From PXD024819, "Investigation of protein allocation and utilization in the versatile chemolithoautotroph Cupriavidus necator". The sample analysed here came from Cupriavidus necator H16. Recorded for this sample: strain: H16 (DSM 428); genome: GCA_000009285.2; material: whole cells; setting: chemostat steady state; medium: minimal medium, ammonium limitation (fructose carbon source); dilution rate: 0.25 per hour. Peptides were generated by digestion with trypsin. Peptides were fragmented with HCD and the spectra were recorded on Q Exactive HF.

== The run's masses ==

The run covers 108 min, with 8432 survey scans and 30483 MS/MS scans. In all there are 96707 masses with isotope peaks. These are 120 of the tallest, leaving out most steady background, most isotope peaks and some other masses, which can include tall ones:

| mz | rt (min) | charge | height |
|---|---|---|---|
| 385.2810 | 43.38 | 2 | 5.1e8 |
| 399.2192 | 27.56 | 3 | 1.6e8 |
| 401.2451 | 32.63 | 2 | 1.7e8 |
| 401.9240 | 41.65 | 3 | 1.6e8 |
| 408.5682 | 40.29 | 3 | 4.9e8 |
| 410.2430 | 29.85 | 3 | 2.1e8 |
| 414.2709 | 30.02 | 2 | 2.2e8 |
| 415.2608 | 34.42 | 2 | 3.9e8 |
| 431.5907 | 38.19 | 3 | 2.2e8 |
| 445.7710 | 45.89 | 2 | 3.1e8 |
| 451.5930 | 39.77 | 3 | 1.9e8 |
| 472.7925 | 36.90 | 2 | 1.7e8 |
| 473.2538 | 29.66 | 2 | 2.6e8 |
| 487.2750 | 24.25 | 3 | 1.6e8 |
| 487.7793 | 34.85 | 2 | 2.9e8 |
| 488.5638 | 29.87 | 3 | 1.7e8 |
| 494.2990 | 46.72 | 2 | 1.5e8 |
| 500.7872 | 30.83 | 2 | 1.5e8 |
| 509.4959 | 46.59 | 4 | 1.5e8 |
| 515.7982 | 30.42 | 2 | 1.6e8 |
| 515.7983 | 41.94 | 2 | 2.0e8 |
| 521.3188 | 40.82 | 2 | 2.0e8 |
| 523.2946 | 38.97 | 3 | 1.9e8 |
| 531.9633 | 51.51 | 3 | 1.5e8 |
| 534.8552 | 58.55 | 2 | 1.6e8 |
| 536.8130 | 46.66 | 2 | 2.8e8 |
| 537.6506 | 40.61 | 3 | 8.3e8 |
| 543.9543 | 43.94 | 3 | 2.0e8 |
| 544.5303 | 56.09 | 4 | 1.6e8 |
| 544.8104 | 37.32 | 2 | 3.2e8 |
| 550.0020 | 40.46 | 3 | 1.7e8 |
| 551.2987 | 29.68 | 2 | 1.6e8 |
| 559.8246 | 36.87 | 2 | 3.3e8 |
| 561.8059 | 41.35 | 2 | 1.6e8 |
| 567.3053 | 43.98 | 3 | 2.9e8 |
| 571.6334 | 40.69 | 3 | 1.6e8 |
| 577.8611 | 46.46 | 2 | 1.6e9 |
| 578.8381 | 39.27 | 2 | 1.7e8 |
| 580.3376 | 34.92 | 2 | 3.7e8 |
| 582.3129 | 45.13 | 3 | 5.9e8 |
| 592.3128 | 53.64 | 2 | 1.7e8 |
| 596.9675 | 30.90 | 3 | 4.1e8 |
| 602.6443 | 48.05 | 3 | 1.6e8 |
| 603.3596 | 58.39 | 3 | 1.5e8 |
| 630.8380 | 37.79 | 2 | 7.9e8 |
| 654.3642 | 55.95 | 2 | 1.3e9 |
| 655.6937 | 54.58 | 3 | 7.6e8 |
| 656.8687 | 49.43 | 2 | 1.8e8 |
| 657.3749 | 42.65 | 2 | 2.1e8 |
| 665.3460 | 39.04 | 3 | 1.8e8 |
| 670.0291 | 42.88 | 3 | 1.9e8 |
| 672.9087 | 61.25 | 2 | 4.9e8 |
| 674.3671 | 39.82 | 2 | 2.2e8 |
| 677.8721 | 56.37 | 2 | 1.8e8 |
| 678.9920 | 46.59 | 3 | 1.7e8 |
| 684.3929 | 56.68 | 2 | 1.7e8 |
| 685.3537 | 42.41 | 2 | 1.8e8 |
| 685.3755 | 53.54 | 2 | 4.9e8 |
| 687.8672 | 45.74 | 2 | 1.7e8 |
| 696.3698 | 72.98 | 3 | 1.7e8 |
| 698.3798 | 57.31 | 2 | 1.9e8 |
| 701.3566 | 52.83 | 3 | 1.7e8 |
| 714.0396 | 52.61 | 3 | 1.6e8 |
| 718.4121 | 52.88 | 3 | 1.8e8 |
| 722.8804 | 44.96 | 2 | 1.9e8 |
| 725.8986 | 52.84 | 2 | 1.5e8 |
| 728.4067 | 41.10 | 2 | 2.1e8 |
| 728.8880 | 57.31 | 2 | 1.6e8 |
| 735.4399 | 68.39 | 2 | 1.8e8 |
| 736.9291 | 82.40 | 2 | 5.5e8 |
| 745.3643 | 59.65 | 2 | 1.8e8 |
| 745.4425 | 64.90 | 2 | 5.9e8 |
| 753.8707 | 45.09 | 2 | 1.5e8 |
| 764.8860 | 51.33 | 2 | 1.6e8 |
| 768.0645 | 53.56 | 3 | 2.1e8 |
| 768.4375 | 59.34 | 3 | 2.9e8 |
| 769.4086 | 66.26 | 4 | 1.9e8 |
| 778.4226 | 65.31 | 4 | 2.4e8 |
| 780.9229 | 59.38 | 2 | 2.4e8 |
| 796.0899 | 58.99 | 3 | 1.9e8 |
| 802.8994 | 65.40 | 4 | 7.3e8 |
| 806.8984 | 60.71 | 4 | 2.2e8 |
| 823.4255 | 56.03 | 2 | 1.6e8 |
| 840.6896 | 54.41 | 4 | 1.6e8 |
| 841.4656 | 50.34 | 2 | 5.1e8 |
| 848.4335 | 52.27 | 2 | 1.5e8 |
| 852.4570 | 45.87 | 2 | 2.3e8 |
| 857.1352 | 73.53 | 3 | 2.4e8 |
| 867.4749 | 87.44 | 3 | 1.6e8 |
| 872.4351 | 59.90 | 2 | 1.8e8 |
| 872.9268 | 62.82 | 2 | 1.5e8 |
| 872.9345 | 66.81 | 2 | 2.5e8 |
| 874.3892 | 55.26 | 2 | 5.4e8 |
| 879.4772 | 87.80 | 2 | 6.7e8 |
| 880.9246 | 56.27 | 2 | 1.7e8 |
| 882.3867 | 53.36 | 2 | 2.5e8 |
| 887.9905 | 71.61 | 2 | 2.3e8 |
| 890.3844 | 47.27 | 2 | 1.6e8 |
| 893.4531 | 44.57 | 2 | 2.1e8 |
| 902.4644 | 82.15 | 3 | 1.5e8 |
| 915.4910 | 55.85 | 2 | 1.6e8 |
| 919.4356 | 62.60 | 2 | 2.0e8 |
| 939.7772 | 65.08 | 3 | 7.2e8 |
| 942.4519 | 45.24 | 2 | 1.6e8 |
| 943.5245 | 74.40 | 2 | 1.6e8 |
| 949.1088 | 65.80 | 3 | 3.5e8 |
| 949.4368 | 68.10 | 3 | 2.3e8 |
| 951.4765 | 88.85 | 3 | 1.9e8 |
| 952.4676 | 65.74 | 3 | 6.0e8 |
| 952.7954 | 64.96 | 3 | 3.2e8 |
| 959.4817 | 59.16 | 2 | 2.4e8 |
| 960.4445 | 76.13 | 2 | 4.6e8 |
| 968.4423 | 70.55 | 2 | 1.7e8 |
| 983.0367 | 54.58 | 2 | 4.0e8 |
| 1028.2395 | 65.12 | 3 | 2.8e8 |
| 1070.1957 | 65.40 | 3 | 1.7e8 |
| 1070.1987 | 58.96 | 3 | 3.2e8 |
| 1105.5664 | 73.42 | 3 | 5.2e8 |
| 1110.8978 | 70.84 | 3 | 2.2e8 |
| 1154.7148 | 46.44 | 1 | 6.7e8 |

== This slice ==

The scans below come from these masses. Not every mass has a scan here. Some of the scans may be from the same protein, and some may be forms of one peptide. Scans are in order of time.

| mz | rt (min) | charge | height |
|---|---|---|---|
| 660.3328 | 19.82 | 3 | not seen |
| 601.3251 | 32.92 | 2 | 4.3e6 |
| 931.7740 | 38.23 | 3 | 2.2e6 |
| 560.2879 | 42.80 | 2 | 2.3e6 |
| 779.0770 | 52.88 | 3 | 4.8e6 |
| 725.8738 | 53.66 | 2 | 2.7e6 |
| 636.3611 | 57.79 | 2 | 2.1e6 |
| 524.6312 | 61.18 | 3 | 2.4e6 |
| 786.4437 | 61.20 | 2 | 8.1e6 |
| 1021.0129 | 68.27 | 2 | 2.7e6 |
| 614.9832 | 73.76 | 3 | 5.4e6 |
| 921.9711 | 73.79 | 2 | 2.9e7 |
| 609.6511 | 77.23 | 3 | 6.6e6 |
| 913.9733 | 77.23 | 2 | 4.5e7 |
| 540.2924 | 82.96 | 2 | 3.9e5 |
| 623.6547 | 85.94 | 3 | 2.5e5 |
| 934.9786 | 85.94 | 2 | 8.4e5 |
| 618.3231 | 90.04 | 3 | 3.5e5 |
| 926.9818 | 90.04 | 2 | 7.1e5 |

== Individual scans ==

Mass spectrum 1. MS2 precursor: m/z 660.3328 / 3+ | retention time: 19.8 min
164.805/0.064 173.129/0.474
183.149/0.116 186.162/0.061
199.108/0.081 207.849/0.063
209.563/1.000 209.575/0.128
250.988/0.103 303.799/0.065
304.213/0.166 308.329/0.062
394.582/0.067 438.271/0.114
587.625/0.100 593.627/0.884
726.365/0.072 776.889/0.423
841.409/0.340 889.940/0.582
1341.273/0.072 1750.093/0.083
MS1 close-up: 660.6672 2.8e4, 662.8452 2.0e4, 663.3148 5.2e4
Matched peaks:
ion	m/z
y4+	438.271
y13++	726.365
y14++ +T	776.889
y15++ +E	841.409
y16++ +P	889.940
y16+++	593.627
a2+	173.129
Best match: SLPETQAATERENNPPPK 0.90

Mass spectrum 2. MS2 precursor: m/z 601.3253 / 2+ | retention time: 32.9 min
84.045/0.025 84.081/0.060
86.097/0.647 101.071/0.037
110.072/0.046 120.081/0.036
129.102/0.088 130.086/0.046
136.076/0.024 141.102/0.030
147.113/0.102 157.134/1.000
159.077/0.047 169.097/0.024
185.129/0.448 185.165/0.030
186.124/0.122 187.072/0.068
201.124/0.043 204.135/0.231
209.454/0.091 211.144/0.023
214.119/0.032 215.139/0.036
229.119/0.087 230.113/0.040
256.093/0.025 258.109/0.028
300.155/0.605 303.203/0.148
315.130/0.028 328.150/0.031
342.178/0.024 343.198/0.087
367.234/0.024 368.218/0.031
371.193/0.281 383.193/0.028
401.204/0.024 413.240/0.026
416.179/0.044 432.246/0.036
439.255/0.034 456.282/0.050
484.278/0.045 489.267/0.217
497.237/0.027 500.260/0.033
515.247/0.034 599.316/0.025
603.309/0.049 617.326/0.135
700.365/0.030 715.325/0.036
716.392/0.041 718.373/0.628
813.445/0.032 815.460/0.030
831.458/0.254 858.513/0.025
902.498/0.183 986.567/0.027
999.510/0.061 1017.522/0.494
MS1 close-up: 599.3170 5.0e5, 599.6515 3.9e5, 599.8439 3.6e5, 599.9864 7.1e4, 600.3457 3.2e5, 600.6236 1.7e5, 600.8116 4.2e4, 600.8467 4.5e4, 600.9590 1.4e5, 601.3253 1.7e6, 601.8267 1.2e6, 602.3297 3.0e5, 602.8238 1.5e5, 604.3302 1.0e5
Matched peaks:
ion	m/z
y1+ +K	147.113
y2+ +G	204.135
y3+ +V	303.203
y4+ +E	432.246
y5+ +G	489.267
y6+ +Q	617.326
y7+ +T	718.373
y8+ +L	831.458
y9+ +A	902.498
y10+ +D	1017.522
b2+ +AL	185.129
b3+ +D	300.155
b4+ +A	371.193
b5+ +L	484.278
y1-H2O+	129.102
y1-NH3+	130.086
y2-H2O+	186.124
y6-H2O+	599.316
y7-H2O+	700.365
y8-H2O+	813.445
y10-H2O+	999.510
y10-H2O++	500.260
a2+	157.134
a4+	343.198
a5+	456.282
internal DA-CO	159.077
internal DA	187.072
internal LD-CO	201.124
internal LT	215.139
internal LD	229.119
internal TQ	230.113
internal QGE	315.130
internal DALT	401.204
internal LDAL	413.240
internal TQGE	416.179
Imm-E-H2O	84.045
Imm-K-NH3	84.081
Imm-L/I	86.097
Imm-Q	101.071
Best match: ALDALTQGEVGK 0.99

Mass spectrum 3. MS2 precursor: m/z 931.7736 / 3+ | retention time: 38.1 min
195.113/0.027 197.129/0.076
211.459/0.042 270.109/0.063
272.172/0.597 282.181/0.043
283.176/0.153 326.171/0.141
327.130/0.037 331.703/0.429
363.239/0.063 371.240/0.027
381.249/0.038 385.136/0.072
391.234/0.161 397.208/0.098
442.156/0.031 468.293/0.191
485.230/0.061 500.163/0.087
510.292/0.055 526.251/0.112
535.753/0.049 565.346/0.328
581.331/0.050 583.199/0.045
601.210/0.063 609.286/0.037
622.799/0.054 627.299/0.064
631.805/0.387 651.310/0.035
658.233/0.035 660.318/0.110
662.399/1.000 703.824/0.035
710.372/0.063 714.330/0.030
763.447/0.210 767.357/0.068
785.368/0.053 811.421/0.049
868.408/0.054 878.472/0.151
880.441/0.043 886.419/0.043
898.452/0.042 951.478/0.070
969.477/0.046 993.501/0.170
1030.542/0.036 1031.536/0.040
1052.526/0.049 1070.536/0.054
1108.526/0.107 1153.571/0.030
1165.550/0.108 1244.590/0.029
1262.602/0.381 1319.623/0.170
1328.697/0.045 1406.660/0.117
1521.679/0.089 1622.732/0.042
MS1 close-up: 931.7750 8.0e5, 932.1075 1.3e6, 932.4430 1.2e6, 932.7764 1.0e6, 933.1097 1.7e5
Matched peaks:
ion	m/z
y2+ +PR	272.172
y3+ +V	371.240
y4+ +P	468.293
y5+ +P	565.346
y5++	283.176
y6+ +P	662.399
y6++	331.703
y7+ +T	763.447
y8+ +D	878.472
y9+ +D	993.501
y10+ +D	1108.526
y11+ +G	1165.550
y12+ +P	1262.602
y12++	631.805
y13+ +G	1319.623
y13++	660.318
y14+ +S	1406.660
y14++	703.824
y15+ +D	1521.679
y16+ +T	1622.732
b3+ +LAP	282.181
b4+ +V	381.249
b5+ +E	510.292
b6+ +A	581.331
b7+ +E	710.372
b8+ +T	811.421
b9+ +S	898.452
b11+ +AT	1070.536
y12-H2O+	1244.590
y12-H2O++	622.799
y13-H2O++	651.310
b4-H2O+	363.239
b9-H2O+	880.441
b10-H2O+	951.478
b11-H2O+	1052.526
b12-H2O+	1153.571
internal PP	195.113
internal PV	197.129
internal PGD	270.109
internal PVE	326.171
internal GPGD	327.130
internal PGDD	385.136
internal PPPV	391.234
internal APVE	397.208
internal PGDDD	500.163
internal PVEAE	526.251
internal PGDDDT	601.210
internal PVEAET	627.299
Best match: LAPVEAETSATTTDSGPGDDDTPPPVPR 0.99

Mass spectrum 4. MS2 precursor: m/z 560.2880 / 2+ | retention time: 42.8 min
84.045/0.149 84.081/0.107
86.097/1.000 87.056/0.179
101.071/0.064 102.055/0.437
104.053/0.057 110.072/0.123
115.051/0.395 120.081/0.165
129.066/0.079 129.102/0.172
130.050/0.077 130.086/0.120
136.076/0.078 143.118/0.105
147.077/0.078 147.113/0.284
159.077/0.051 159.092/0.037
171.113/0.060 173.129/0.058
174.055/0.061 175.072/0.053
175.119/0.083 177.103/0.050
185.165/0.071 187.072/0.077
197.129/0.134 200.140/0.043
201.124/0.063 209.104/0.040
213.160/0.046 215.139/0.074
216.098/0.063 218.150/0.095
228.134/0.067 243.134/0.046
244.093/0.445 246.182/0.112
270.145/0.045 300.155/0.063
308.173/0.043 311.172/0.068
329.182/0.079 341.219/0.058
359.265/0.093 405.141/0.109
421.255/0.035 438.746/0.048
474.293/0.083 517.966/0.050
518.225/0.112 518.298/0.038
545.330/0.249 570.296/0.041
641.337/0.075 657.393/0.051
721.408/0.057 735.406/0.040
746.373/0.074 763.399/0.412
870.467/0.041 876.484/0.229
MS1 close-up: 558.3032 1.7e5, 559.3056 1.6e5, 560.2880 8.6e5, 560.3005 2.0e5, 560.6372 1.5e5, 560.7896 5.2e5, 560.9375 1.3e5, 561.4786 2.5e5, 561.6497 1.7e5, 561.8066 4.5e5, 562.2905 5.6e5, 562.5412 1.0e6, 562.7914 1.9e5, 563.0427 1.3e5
Matched peaks:
ion	m/z
y1+ +K	147.113
y2+ +V	246.182
y3+ +L	359.265
y4+ +D	474.293
y5+ +A	545.330
y6+ +W(+31.99)	763.399
y7+ +I	876.484
y7++	438.746
b2+ +GG	115.051
b3+ +E	244.093
y1-H2O+	129.102
y1-NH3+	130.086
y6-NH3+	746.373
a2+	87.056
a3+	216.098
internal GE-CO	159.077
internal LV-CO	185.165
internal GE	187.072
internal LV	213.160
internal EI-CO	215.139
internal EI	243.134
internal GEI	300.155
internal W(+31.99)AD	405.141
internal GEIW(+31.99)	518.225
Imm-E-H2O	84.045
Imm-K-NH3	84.081
Imm-L/I	86.097
Imm-E	102.055
Imm-W	159.092
Best match: GGEIW(+31.99)ADLVK 0.90

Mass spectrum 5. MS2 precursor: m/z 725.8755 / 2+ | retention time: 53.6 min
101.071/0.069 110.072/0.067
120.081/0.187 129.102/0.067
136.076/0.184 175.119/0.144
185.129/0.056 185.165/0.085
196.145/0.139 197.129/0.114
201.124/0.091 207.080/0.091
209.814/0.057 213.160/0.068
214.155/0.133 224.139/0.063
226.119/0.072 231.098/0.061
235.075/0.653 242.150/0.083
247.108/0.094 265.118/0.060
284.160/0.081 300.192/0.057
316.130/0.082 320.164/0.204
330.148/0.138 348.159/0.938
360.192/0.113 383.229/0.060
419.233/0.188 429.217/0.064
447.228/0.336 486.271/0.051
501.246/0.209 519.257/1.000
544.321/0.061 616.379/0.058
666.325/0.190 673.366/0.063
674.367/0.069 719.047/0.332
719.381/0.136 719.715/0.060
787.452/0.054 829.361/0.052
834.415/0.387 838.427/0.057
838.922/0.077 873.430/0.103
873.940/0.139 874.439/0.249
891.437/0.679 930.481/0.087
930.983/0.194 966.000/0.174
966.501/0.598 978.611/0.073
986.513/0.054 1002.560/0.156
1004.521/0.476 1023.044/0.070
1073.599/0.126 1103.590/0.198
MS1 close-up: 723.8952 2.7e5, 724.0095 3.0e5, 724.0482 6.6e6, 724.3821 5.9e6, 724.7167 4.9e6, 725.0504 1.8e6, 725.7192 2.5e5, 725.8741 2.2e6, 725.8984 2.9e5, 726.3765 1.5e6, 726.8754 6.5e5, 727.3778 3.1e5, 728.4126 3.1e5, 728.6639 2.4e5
Matched peaks:
ion	m/z
y4+	519.257
y5+ +F	666.325
y7+ +PA	834.415
y8+ +G	891.437
y9+ +L	1004.521
y10+ +V	1103.590
b2+ +M(+15.99)S	235.075
b3+ +L	348.159
b4+ +V	447.228
y1-H2O+	129.102
y4-H2O+	501.246
b3-CH4SO+	284.160
b3-H2O+	330.148
b4-CH4SO+	383.229
b4-H2O+	429.217
a2+	207.080
a3+	320.164
a4+	419.233
internal LV-CO	185.165
internal SL	201.124
internal LV	213.160
internal GPA	226.119
internal SLV	300.192
internal PW(+31.99)	316.130
Imm-F	120.081
Best match: M(+15.99)SLVLGPAFPW(+31.99)GK 0.85

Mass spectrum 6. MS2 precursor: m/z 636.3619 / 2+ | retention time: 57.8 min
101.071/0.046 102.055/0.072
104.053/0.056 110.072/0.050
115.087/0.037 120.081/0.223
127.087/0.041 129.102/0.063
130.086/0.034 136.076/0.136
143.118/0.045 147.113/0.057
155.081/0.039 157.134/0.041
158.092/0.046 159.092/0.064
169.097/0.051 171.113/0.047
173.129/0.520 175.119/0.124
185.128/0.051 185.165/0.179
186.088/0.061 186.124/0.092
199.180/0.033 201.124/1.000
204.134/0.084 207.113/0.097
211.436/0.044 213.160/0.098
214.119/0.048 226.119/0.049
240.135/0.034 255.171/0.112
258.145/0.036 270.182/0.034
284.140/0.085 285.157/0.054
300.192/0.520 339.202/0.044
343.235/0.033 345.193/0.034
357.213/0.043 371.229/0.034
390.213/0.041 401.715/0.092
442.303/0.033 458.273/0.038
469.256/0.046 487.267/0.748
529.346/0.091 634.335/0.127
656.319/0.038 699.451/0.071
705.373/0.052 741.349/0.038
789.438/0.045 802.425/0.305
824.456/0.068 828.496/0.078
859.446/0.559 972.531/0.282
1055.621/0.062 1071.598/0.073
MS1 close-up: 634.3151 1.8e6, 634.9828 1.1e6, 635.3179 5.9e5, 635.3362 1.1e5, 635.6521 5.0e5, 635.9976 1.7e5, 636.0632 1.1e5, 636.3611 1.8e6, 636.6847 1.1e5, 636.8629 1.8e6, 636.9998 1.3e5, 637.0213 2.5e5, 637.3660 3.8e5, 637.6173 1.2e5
Matched peaks:
ion	m/z
y1+ +K	147.113
y2+ +G	204.134
y3+ +W	390.213
y4+ +P	487.267
y5+ +F	634.335
y6+ +A	705.373
y7+ +P	802.425
y7++	401.715
y8+ +G	859.446
y9+ +L	972.531
y10+ +V	1071.598
b2+ +SL	201.124
b3+ +V	300.192
y1-H2O+	129.102
y1-NH3+	130.086
y2-H2O+	186.124
y4-H2O+	469.256
a2+	173.129
internal GP-CO	127.087
internal LG-CO	143.118
internal GP	155.081
internal PA	169.097
internal LG	171.113
internal LV-CO	185.165
internal LV	213.160
internal GPA	226.119
internal VLG	270.182
internal PW	284.140
internal LGPA	339.202
internal PAFPWG	656.319
Imm-F	120.081
Imm-W	159.092
Best match: SLVLGPAFPWGK 0.99

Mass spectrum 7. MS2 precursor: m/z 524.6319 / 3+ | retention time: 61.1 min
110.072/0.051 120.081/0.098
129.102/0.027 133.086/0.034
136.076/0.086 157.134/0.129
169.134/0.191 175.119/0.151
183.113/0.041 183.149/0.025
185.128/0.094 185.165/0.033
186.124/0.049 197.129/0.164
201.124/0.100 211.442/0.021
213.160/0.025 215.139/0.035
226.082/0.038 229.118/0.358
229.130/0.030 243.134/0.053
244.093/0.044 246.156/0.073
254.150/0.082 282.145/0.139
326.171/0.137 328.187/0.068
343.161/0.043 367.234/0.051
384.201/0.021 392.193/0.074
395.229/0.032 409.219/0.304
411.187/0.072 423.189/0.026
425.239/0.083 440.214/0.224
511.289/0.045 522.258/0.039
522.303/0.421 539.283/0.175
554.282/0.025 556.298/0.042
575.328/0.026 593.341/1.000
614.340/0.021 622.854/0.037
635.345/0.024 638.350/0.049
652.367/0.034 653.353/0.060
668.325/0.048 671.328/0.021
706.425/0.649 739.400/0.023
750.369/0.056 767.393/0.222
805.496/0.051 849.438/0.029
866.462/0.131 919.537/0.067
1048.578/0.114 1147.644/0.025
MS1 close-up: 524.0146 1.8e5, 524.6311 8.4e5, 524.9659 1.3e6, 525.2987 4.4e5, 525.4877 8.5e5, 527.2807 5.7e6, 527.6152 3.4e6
Matched peaks:
ion	m/z
y1+ +R	175.119
y2+ +A	246.156
y3+ +Y	409.219
y4+ +I	522.303
y5+ +A	593.341
y6+ +L	706.425
y7+ +V	805.496
y8+ +N	919.537
y9+ +E	1048.578
y10+ +V	1147.644
y11++ +P	622.854
b2+ +ID	229.118
b3+ +V	328.187
b4+ +P	425.239
b6+ +VE	653.353
b7+ +N	767.393
b8+ +V	866.462
y2-NH3+	229.130
y3-NH3+	392.193
y11-NH3++	614.340
b6-H2O+	635.345
b7-NH3+	750.369
b8-NH3+	849.438
a2+	201.124
a7+	739.400
internal LA-CO	157.134
internal VP-CO	169.134
internal LA	185.128
internal VL-CO	185.165
internal VP	197.129
internal VL	213.160
internal EN-H2O	226.082
internal EN	244.093
internal PVE	326.171
internal VEN	343.161
internal PVEN	440.214
internal PVENV	539.283
internal PVENVL	652.367
Imm-Y	136.076
Best match: IDVPVENVLAIYAR 0.99

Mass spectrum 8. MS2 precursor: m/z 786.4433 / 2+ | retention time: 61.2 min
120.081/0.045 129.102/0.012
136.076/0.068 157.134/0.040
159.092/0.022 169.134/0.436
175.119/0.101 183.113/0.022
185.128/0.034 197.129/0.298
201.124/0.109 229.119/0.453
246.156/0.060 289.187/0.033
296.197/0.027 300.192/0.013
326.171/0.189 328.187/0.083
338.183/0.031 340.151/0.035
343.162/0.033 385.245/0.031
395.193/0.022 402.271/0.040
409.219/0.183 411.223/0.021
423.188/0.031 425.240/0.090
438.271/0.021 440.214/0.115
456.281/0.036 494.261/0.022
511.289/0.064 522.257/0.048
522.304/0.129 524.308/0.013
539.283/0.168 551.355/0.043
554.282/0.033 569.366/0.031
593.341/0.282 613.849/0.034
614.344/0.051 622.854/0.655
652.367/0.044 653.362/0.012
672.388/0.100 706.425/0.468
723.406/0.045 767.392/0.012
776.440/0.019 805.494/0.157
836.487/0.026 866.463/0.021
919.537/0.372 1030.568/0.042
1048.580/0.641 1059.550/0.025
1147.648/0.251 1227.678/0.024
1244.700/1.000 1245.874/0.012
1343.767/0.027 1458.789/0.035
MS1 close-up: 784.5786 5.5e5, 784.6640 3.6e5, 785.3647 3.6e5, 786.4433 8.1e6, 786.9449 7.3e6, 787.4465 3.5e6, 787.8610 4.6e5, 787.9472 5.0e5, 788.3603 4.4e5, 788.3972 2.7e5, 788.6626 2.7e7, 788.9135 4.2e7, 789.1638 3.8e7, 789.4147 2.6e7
Same neutral mass as scan 7, in a different charge state and at about the same time. Recurring here: that scan's y4+, y5+, y6+, y7+, y8+, y9+, y10+ and y11++.
Matched peaks:
ion	m/z
y1+ +R	175.119
y2+ +A	246.156
y3+ +Y	409.219
y4+ +I	522.304
y5+ +A	593.341
y6+ +L	706.425
y7+ +V	805.494
y8+ +N	919.537
y9+ +E	1048.580
y10+ +V	1147.648
y11+ +P	1244.700
y11++	622.854
y12+ +V	1343.767
y12++	672.388
y13+ +D	1458.789
b2+ +ID	229.119
b3+ +V	328.187
b4+ +P	425.240
b5+ +V	524.308
b7+ +EN	767.392
b8+ +V	866.463
y9-H2O+	1030.568
y11-NH3+	1227.678
y11-H2O++	613.849
y11-NH3++	614.344
a2+	201.124
a3+	300.192
internal LA-CO	157.134
internal VP-CO	169.134
internal LA	185.128
internal VP	197.129
internal VPV	296.197
internal PVE	326.171
internal VEN	343.162
internal DVPV	411.223
internal PVEN	440.214
internal PVENV	539.283
internal PVENVL	652.367
Imm-Y	136.076
Best match: IDVPVENVLAIYAR 0.99

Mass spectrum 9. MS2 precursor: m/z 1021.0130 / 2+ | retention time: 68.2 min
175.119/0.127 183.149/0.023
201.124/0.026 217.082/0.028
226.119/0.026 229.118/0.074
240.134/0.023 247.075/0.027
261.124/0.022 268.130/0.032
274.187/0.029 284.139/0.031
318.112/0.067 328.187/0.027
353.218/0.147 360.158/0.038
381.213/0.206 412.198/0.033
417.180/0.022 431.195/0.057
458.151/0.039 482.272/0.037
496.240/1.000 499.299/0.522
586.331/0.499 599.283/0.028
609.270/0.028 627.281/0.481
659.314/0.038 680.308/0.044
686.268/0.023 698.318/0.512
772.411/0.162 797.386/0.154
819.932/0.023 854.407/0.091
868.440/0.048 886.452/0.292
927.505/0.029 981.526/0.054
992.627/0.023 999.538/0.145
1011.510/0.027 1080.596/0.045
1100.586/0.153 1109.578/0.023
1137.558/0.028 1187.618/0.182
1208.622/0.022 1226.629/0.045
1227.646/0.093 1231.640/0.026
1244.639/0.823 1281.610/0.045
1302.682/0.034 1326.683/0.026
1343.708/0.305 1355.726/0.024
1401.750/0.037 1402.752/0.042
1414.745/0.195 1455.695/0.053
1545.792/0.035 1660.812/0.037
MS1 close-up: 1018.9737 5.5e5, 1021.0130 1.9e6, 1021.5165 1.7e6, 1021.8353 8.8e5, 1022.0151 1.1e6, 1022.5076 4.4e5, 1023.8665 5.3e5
Matched peaks:
ion	m/z
y1+ +R	175.119
y2+ +V	274.187
y4+ +PQ	499.299
y5+ +S	586.331
y6+ +W	772.411
y7+ +N	886.452
y8+ +I	999.538
y9+ +T	1100.586
y10+ +S	1187.618
y11+ +G	1244.639
y12+ +V	1343.708
y13+ +A	1414.745
y14+ +M	1545.792
y15+ +D	1660.812
b3+ +(-17.03)-QGV	268.130
b4+ +I	381.213
b5+ +D	496.240
b6+ +M	627.281
b7+ +A	698.318
b8+ +V	797.386
b9+ +G	854.407
b14+	1455.695
y4-NH3+	482.272
y7-H2O+	868.440
y8-H2O+	981.526
y11-H2O+	1226.629
y12-NH3+	1326.683
b6-H2O+	609.270
b7-H2O+	680.308
b12-H2O+	1137.558
a3+	240.134
a4+	353.218
a6+	599.283
internal ID-CO	201.124
internal PQ	226.119
internal ID	229.118
internal DM	247.075
internal DMA	318.112
internal VID	328.187
internal IDM	360.158
internal DMAV	417.180
internal IDMA	431.195
Best match: (-17.03)-QGVIDMAVGSTINWSPQVR 0.99

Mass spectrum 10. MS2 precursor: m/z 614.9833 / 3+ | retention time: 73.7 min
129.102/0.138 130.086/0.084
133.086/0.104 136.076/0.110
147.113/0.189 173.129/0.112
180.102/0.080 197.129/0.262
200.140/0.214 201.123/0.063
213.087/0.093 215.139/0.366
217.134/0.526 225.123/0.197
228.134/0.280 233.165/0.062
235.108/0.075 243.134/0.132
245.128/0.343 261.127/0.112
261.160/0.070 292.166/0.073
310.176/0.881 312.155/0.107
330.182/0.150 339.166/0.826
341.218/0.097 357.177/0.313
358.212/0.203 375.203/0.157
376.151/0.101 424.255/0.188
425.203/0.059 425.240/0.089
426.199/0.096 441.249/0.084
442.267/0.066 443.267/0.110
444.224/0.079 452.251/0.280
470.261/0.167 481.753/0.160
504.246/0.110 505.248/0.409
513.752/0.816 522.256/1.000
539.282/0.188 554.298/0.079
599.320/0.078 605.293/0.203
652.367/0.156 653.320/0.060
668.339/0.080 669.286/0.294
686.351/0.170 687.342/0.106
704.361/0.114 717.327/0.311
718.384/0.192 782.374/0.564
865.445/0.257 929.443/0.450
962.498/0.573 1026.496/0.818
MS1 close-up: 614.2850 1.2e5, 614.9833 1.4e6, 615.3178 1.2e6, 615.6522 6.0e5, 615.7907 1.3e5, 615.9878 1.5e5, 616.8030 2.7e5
Matched peaks:
ion	m/z
y1+ +K	147.113
y2+ +Y	310.176
y3+ +D	425.203
y4+ +P	522.256
y5+ +M(+15.99)	669.286
y6+ +L	782.374
y7+ +F	929.443
y8+ +P	1026.496
y8++	513.752
y11++ +FSL	687.342
b2+ +EL	243.134
b3+ +N	357.177
b4+ +L	470.261
b6+ +FS	704.361
y1-H2O+	129.102
y1-NH3+	130.086
y2-H2O+	292.166
y4-H2O+	504.246
y7-CH4SO+	865.445
y8-CH4SO+	962.498
y8-CH4SO++	481.753
y10-NH3++	605.293
b2-H2O+	225.123
b3-H2O+	339.166
b4-H2O+	452.251
b5-H2O+	599.320
b6-H2O+	686.351
a2+	215.139
a4+	442.267
internal SL-CO	173.129
internal LN-CO	200.140
internal SL	201.123
internal PD	213.087
internal PF-CO	217.134
internal LN	228.134
internal LF-CO	233.165
internal FS	235.108
internal PF	245.128
internal LM(+15.99)	261.127
internal LF	261.160
internal LNL	341.218
internal LPF	358.212
internal NLF	375.203
internal PDY	376.151
internal PFLM(+15.99)	505.248
internal PFLM(+15.99)PD	717.327
Imm-Y	136.076
Best match: ELNLFSLPFLM(+15.99)PDYK 0.99

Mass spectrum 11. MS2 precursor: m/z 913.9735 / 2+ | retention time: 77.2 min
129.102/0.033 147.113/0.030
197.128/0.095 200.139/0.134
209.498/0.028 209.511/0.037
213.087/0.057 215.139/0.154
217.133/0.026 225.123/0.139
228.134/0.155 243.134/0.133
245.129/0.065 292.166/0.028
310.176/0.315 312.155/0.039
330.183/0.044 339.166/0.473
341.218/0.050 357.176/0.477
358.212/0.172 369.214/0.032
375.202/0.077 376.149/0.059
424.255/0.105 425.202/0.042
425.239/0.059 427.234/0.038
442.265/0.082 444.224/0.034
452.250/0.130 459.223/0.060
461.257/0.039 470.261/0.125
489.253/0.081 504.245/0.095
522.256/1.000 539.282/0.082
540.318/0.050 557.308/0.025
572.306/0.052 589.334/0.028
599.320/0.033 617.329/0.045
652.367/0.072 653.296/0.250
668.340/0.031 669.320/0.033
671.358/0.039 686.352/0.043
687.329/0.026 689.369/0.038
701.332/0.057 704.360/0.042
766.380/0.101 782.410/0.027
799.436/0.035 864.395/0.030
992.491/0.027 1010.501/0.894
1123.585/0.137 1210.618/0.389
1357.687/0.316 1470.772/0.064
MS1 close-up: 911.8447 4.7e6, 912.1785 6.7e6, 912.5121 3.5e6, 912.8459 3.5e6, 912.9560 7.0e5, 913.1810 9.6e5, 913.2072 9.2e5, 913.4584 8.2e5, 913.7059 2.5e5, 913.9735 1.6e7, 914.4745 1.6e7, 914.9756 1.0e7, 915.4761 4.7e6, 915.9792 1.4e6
Relative to scan 10, the neutral mass is about 16.00 Da lighter. Recurring here: scan 10's b2+, b3+, b4+, b6+, y1+, y2+, y3+ and y4+. Moved by the same mass: scan 10's y5+ to 653.296, y6+ to 766.380, y8+ to 1010.501.
Matched peaks:
ion	m/z
y1+ +K	147.113
y2+ +Y	310.176
y3+ +D	425.202
y4+ +P	522.256
y5+ +M	653.296
y6+ +L	766.380
y8+ +PF	1010.501
y9+ +L	1123.585
y10+ +S	1210.618
y11+ +F	1357.687
y12+ +L	1470.772
b2+ +EL	243.134
b3+ +N	357.176
b4+ +L	470.261
b5+ +F	617.329
b6+ +S	704.360
y1-H2O+	129.102
y2-H2O+	292.166
y4-H2O+	504.245
y8-H2O+	992.491
b2-H2O+	225.123
b3-H2O+	339.166
b4-H2O+	452.250
b5-H2O+	599.320
b6-H2O+	686.352
b6-NH3+	687.329
b7-H2O+	799.436
a2+	215.139
a4+	442.265
a5+	589.334
internal LN-CO	200.139
internal PD	213.087
internal PF-CO	217.133
internal LN	228.134
internal PF	245.129
internal LNL	341.218
internal LPF	358.212
internal NLF	375.202
internal PDY	376.149
internal PFLM	489.253
internal PFLMPD	701.332
Best match: ELNLFSLPFLMPDYK 0.99

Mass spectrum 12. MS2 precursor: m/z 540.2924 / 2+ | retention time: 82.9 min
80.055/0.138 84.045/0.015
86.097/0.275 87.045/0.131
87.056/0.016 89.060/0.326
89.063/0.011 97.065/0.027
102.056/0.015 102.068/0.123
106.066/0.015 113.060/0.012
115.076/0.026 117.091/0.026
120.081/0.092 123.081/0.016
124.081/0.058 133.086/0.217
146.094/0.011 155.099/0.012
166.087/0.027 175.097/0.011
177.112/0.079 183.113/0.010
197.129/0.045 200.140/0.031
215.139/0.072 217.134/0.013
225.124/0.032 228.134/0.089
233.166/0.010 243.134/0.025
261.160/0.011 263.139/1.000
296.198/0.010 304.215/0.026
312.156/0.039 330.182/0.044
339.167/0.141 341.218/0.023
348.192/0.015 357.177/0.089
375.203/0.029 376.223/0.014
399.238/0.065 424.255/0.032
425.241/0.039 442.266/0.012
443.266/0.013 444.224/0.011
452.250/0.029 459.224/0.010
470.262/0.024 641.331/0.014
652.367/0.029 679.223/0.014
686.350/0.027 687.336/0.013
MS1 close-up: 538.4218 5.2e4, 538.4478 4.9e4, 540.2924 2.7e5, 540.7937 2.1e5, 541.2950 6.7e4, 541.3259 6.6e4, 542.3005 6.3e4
Against scan 11, the neutral mass is about 747.36 Da lighter. The peaks in common include that scan's b2+, b3+ and b4+. Moved by the same mass: scan 11's y8+ to 263.139 (y2+ here), y9+ to 376.223 (y3+ here).
Matched peaks:
ion	m/z
y1+ +F	166.087
y2+ +P	263.139
y3+ +L	376.223
b2+ +EL	243.134
b3+ +N	357.177
b4+ +L	470.262
b2-H2O+	225.124
b3-H2O+	339.167
b4-H2O+	452.250
b6-H2O+	686.350
b6-NH3+	687.336
a1+	102.056
a2+	215.139
a4+	442.266
internal LN-CO	200.140
internal LN	228.134
internal LF-CO	233.166
internal LF	261.160
internal LFS-H2O	330.182
internal LNL	341.218
internal LFS	348.192
internal NLF	375.203
Imm-E-H2O	84.045
Imm-L/I	86.097
Imm-N	87.056
Imm-F	120.081
Best match: ELNLFSLPF 0.99

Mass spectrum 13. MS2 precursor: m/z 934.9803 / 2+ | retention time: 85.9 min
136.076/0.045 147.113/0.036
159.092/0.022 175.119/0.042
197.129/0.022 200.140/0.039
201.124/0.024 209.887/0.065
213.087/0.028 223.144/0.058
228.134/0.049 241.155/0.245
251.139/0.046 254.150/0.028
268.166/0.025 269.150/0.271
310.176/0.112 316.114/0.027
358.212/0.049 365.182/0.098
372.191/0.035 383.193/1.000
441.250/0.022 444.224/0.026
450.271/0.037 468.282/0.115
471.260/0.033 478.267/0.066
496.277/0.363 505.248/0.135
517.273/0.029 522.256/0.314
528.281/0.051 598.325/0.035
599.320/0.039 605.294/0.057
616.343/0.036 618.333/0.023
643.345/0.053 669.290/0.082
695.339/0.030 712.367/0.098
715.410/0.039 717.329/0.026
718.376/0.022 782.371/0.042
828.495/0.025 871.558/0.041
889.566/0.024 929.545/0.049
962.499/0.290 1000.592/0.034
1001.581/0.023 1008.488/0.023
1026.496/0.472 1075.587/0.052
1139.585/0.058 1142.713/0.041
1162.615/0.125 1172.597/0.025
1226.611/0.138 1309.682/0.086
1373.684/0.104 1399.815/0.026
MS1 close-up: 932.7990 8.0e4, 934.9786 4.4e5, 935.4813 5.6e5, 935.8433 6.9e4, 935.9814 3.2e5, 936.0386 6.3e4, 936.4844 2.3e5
Relative to scan 10, this peptide measures about 26.02 Da heavier. Shared peaks include that scan's y1+, y2+, y4+, y5+, y6+ and y8+. Shifted by that mass: scan 10's b2+ to 269.150, b3+ to 383.193, b4+ to 496.277.
Matched peaks:
ion	m/z
y1+ +K	147.113
y2+ +Y	310.176
y4+ +PD	522.256
y5+ +M(+15.99)	669.290
y6+ +L	782.371
y8+ +PF	1026.496
y9+ +L	1139.585
y10+ +S	1226.611
y11+ +F	1373.684
b2+ +(+26.02)-EL	269.150
b3+ +N	383.193
b4+ +L	496.277
b5+ +F	643.345
y6-CH4SO+	718.376
y8-CH4SO+	962.499
y8-H2O+	1008.488
y9-CH4SO+	1075.587
y10-CH4SO+	1162.615
y10-NH3++	605.294
y11-CH4SO+	1309.682
b2-H2O+	251.139
b3-H2O+	365.182
b4-H2O+	478.267
b6-H2O+	712.367
a2+	241.155
a4+	468.282
internal LN-CO	200.140
internal SL	201.124
internal PD	213.087
internal LN	228.134
internal LPF	358.212
internal PFLM(+15.99)	505.248
internal PFLM(+15.99)PD	717.329
Imm-Y	136.076
Best match: (+26.02)-ELNLFSLPFLM(+15.99)PDYK 0.90

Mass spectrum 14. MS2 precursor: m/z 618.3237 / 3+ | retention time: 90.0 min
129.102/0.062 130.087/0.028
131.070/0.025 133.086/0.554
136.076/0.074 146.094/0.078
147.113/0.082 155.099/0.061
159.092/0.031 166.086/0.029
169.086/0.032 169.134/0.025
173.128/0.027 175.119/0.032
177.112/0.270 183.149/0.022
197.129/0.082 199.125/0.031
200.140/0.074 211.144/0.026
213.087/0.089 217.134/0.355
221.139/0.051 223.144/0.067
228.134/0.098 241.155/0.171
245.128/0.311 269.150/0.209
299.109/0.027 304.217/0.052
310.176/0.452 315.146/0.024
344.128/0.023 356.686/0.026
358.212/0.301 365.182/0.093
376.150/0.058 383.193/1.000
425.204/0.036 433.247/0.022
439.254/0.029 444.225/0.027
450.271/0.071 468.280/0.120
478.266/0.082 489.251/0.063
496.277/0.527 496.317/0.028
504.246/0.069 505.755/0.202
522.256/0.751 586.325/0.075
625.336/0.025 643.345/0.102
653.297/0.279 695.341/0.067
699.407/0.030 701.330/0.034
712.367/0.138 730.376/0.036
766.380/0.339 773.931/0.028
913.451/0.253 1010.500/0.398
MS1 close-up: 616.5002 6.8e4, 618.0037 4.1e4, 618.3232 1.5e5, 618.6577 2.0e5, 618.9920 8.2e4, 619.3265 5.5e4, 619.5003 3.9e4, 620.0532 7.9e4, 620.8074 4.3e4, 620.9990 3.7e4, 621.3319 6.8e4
Relative to scan 13, this peptide measures about 16.00 Da lighter. Shared peaks include that scan's b2+, b3+, b4+, b5+, y1+, y2+ and y4+. Moved by the same mass: scan 13's y5+ to 653.297, y6+ to 766.380, y8+ to 1010.500.
Matched peaks:
ion	m/z
y1+ +K	147.113
y2+ +Y	310.176
y3+ +D	425.204
y4+ +P	522.256
y5+ +M	653.297
y6+ +L	766.380
y7+ +F	913.451
y8+ +P	1010.500
y8++	505.755
b2+ +(+26.02)-EL	269.150
b3+ +N	383.193
b4+ +L	496.277
b5+ +F	643.345
b6+ +S	730.376
y1-H2O+	129.102
y1-NH3+	130.087
y4-H2O+	504.246
b3-H2O+	365.182
b4-H2O+	478.266
b5-H2O+	625.336
b6-H2O+	712.367
a2+	241.155
a4+	468.280
internal LP-CO	183.149
internal LN-CO	200.140
internal LP	211.144
internal PD	213.087
internal PF-CO	217.134
internal LN	228.134
internal PF	245.128
internal MPD	344.128
internal LPF	358.212
internal PDY	376.150
internal PFLM	489.251
internal PFLMPD	701.330
Imm-Y	136.076
Best match: (+26.02)-ELNLFSLPFLMPDYK 0.90

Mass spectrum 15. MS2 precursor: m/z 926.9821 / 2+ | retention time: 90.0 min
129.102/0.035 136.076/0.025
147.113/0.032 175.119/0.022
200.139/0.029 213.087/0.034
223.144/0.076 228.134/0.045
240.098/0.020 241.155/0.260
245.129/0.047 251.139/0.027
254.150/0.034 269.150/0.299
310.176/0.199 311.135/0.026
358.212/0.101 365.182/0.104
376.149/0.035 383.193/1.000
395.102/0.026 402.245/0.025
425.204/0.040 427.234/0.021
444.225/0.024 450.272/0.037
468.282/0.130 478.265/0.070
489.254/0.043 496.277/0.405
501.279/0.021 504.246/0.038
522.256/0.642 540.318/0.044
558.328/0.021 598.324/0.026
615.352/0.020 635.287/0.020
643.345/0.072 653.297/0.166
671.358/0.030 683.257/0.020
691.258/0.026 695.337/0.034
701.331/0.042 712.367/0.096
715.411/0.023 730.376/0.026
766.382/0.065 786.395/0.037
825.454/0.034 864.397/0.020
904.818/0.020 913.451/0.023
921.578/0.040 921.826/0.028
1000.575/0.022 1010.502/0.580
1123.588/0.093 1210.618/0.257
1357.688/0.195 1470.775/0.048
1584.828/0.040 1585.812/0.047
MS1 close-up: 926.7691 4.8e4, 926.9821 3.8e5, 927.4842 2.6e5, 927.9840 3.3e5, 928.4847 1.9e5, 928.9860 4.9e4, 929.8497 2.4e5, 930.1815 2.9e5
Same neutral mass as scan 14, at another charge and at about the same time. The peaks in common include that scan's y1+, y2+, y3+, y4+, y5+, y6+, y7+ and y8+.
Matched peaks:
ion	m/z
y1+ +K	147.113
y2+ +Y	310.176
y3+ +D	425.204
y4+ +P	522.256
y5+ +M	653.297
y6+ +L	766.382
y7+ +F	913.451
y8+ +P	1010.502
y9+ +L	1123.588
y10+ +S	1210.618
y11+ +F	1357.688
y12+ +L	1470.775
y13+ +N	1584.828
b2+ +(+26.02)-EL	269.150
b3+ +N	383.193
b4+ +L	496.277
b5+ +F	643.345
b6+ +S	730.376
y1-H2O+	129.102
y4-H2O+	504.246
y5-H2O+	635.287
b2-H2O+	251.139
b3-H2O+	365.182
b4-H2O+	478.265
b6-H2O+	712.367
b7-H2O+	825.454
a2+	241.155
a4+	468.282
a5+	615.352
internal LN-CO	200.139
internal PD	213.087
internal LN	228.134
internal PF	245.129
internal LPF	358.212
internal PDY	376.149
internal PFLM	489.254
internal PFLMPD	701.331
Imm-Y	136.076
Best match: (+26.02)-ELNLFSLPFLMPDYK 0.90

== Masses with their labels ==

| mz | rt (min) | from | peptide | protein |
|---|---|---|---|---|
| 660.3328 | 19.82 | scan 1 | SLPETQAATERENNPPPK | sspB |
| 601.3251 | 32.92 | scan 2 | ALDALTQGEVGK | DctP family TRAP transporter solute-binding subunit (Q0KC03) |
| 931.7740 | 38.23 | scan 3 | LAPVEAETSATTTDSGPGDDDTPPPVPR | sspB |
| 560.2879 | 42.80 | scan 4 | GGEIW(+31.99)ADLVK | DctP family TRAP transporter solute-binding subunit (Q0KC03) |
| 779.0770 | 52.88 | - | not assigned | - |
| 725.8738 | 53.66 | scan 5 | M(+15.99)SLVLGPAFPW(+31.99)GK | DctP family TRAP transporter solute-binding subunit (Q0KC03) |
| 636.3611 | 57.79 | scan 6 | SLVLGPAFPWGK | DctP family TRAP transporter solute-binding subunit (Q0KC03) |
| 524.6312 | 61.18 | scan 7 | IDVPVENVLAIYAR | sspB |
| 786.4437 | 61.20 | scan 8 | IDVPVENVLAIYAR | sspB |
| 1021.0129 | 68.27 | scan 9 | (-17.03)-QGVIDMAVGSTINWSPQVR | DctP family TRAP transporter solute-binding subunit (Q0KC03) |
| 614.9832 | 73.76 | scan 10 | ELNLFSLPFLM(+15.99)PDYK | DctP family TRAP transporter solute-binding subunit (Q0KC03) |
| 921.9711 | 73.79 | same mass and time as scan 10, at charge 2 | ELNLFSLPFLM(+15.99)PDYK | DctP family TRAP transporter solute-binding subunit (Q0KC03) |
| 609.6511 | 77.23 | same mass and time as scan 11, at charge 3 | ELNLFSLPFLMPDYK | DctP family TRAP transporter solute-binding subunit (Q0KC03) |
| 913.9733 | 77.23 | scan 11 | ELNLFSLPFLMPDYK | DctP family TRAP transporter solute-binding subunit (Q0KC03) |
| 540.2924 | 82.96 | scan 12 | ELNLFSLPF | DctP family TRAP transporter solute-binding subunit (Q0KC03) |
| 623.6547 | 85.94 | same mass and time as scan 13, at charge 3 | (+26.02)-ELNLFSLPFLM(+15.99)PDYK | DctP family TRAP transporter solute-binding subunit (Q0KC03) |
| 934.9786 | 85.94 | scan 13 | (+26.02)-ELNLFSLPFLM(+15.99)PDYK | DctP family TRAP transporter solute-binding subunit (Q0KC03) |
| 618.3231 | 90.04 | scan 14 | (+26.02)-ELNLFSLPFLMPDYK | DctP family TRAP transporter solute-binding subunit (Q0KC03) |
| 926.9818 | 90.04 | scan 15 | (+26.02)-ELNLFSLPFLMPDYK | DctP family TRAP transporter solute-binding subunit (Q0KC03) |

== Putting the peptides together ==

- Scans 1, 3, 7 and 8: 3 peptides of ClpXP protease specificity-enhancing factor (sspB, Q0K6A9). These scans cover residues 79-92 and 105-150 of its 162 residues.
- Scans 2, 4, 5, 6, 9, 10, 11, 12, 13, 14 and 15: 7 peptides of DctP family TRAP transporter solute-binding subunit (H16_A1328, Q0KC03). These scans cover residues 35-57 and 88-133 of its 342 residues.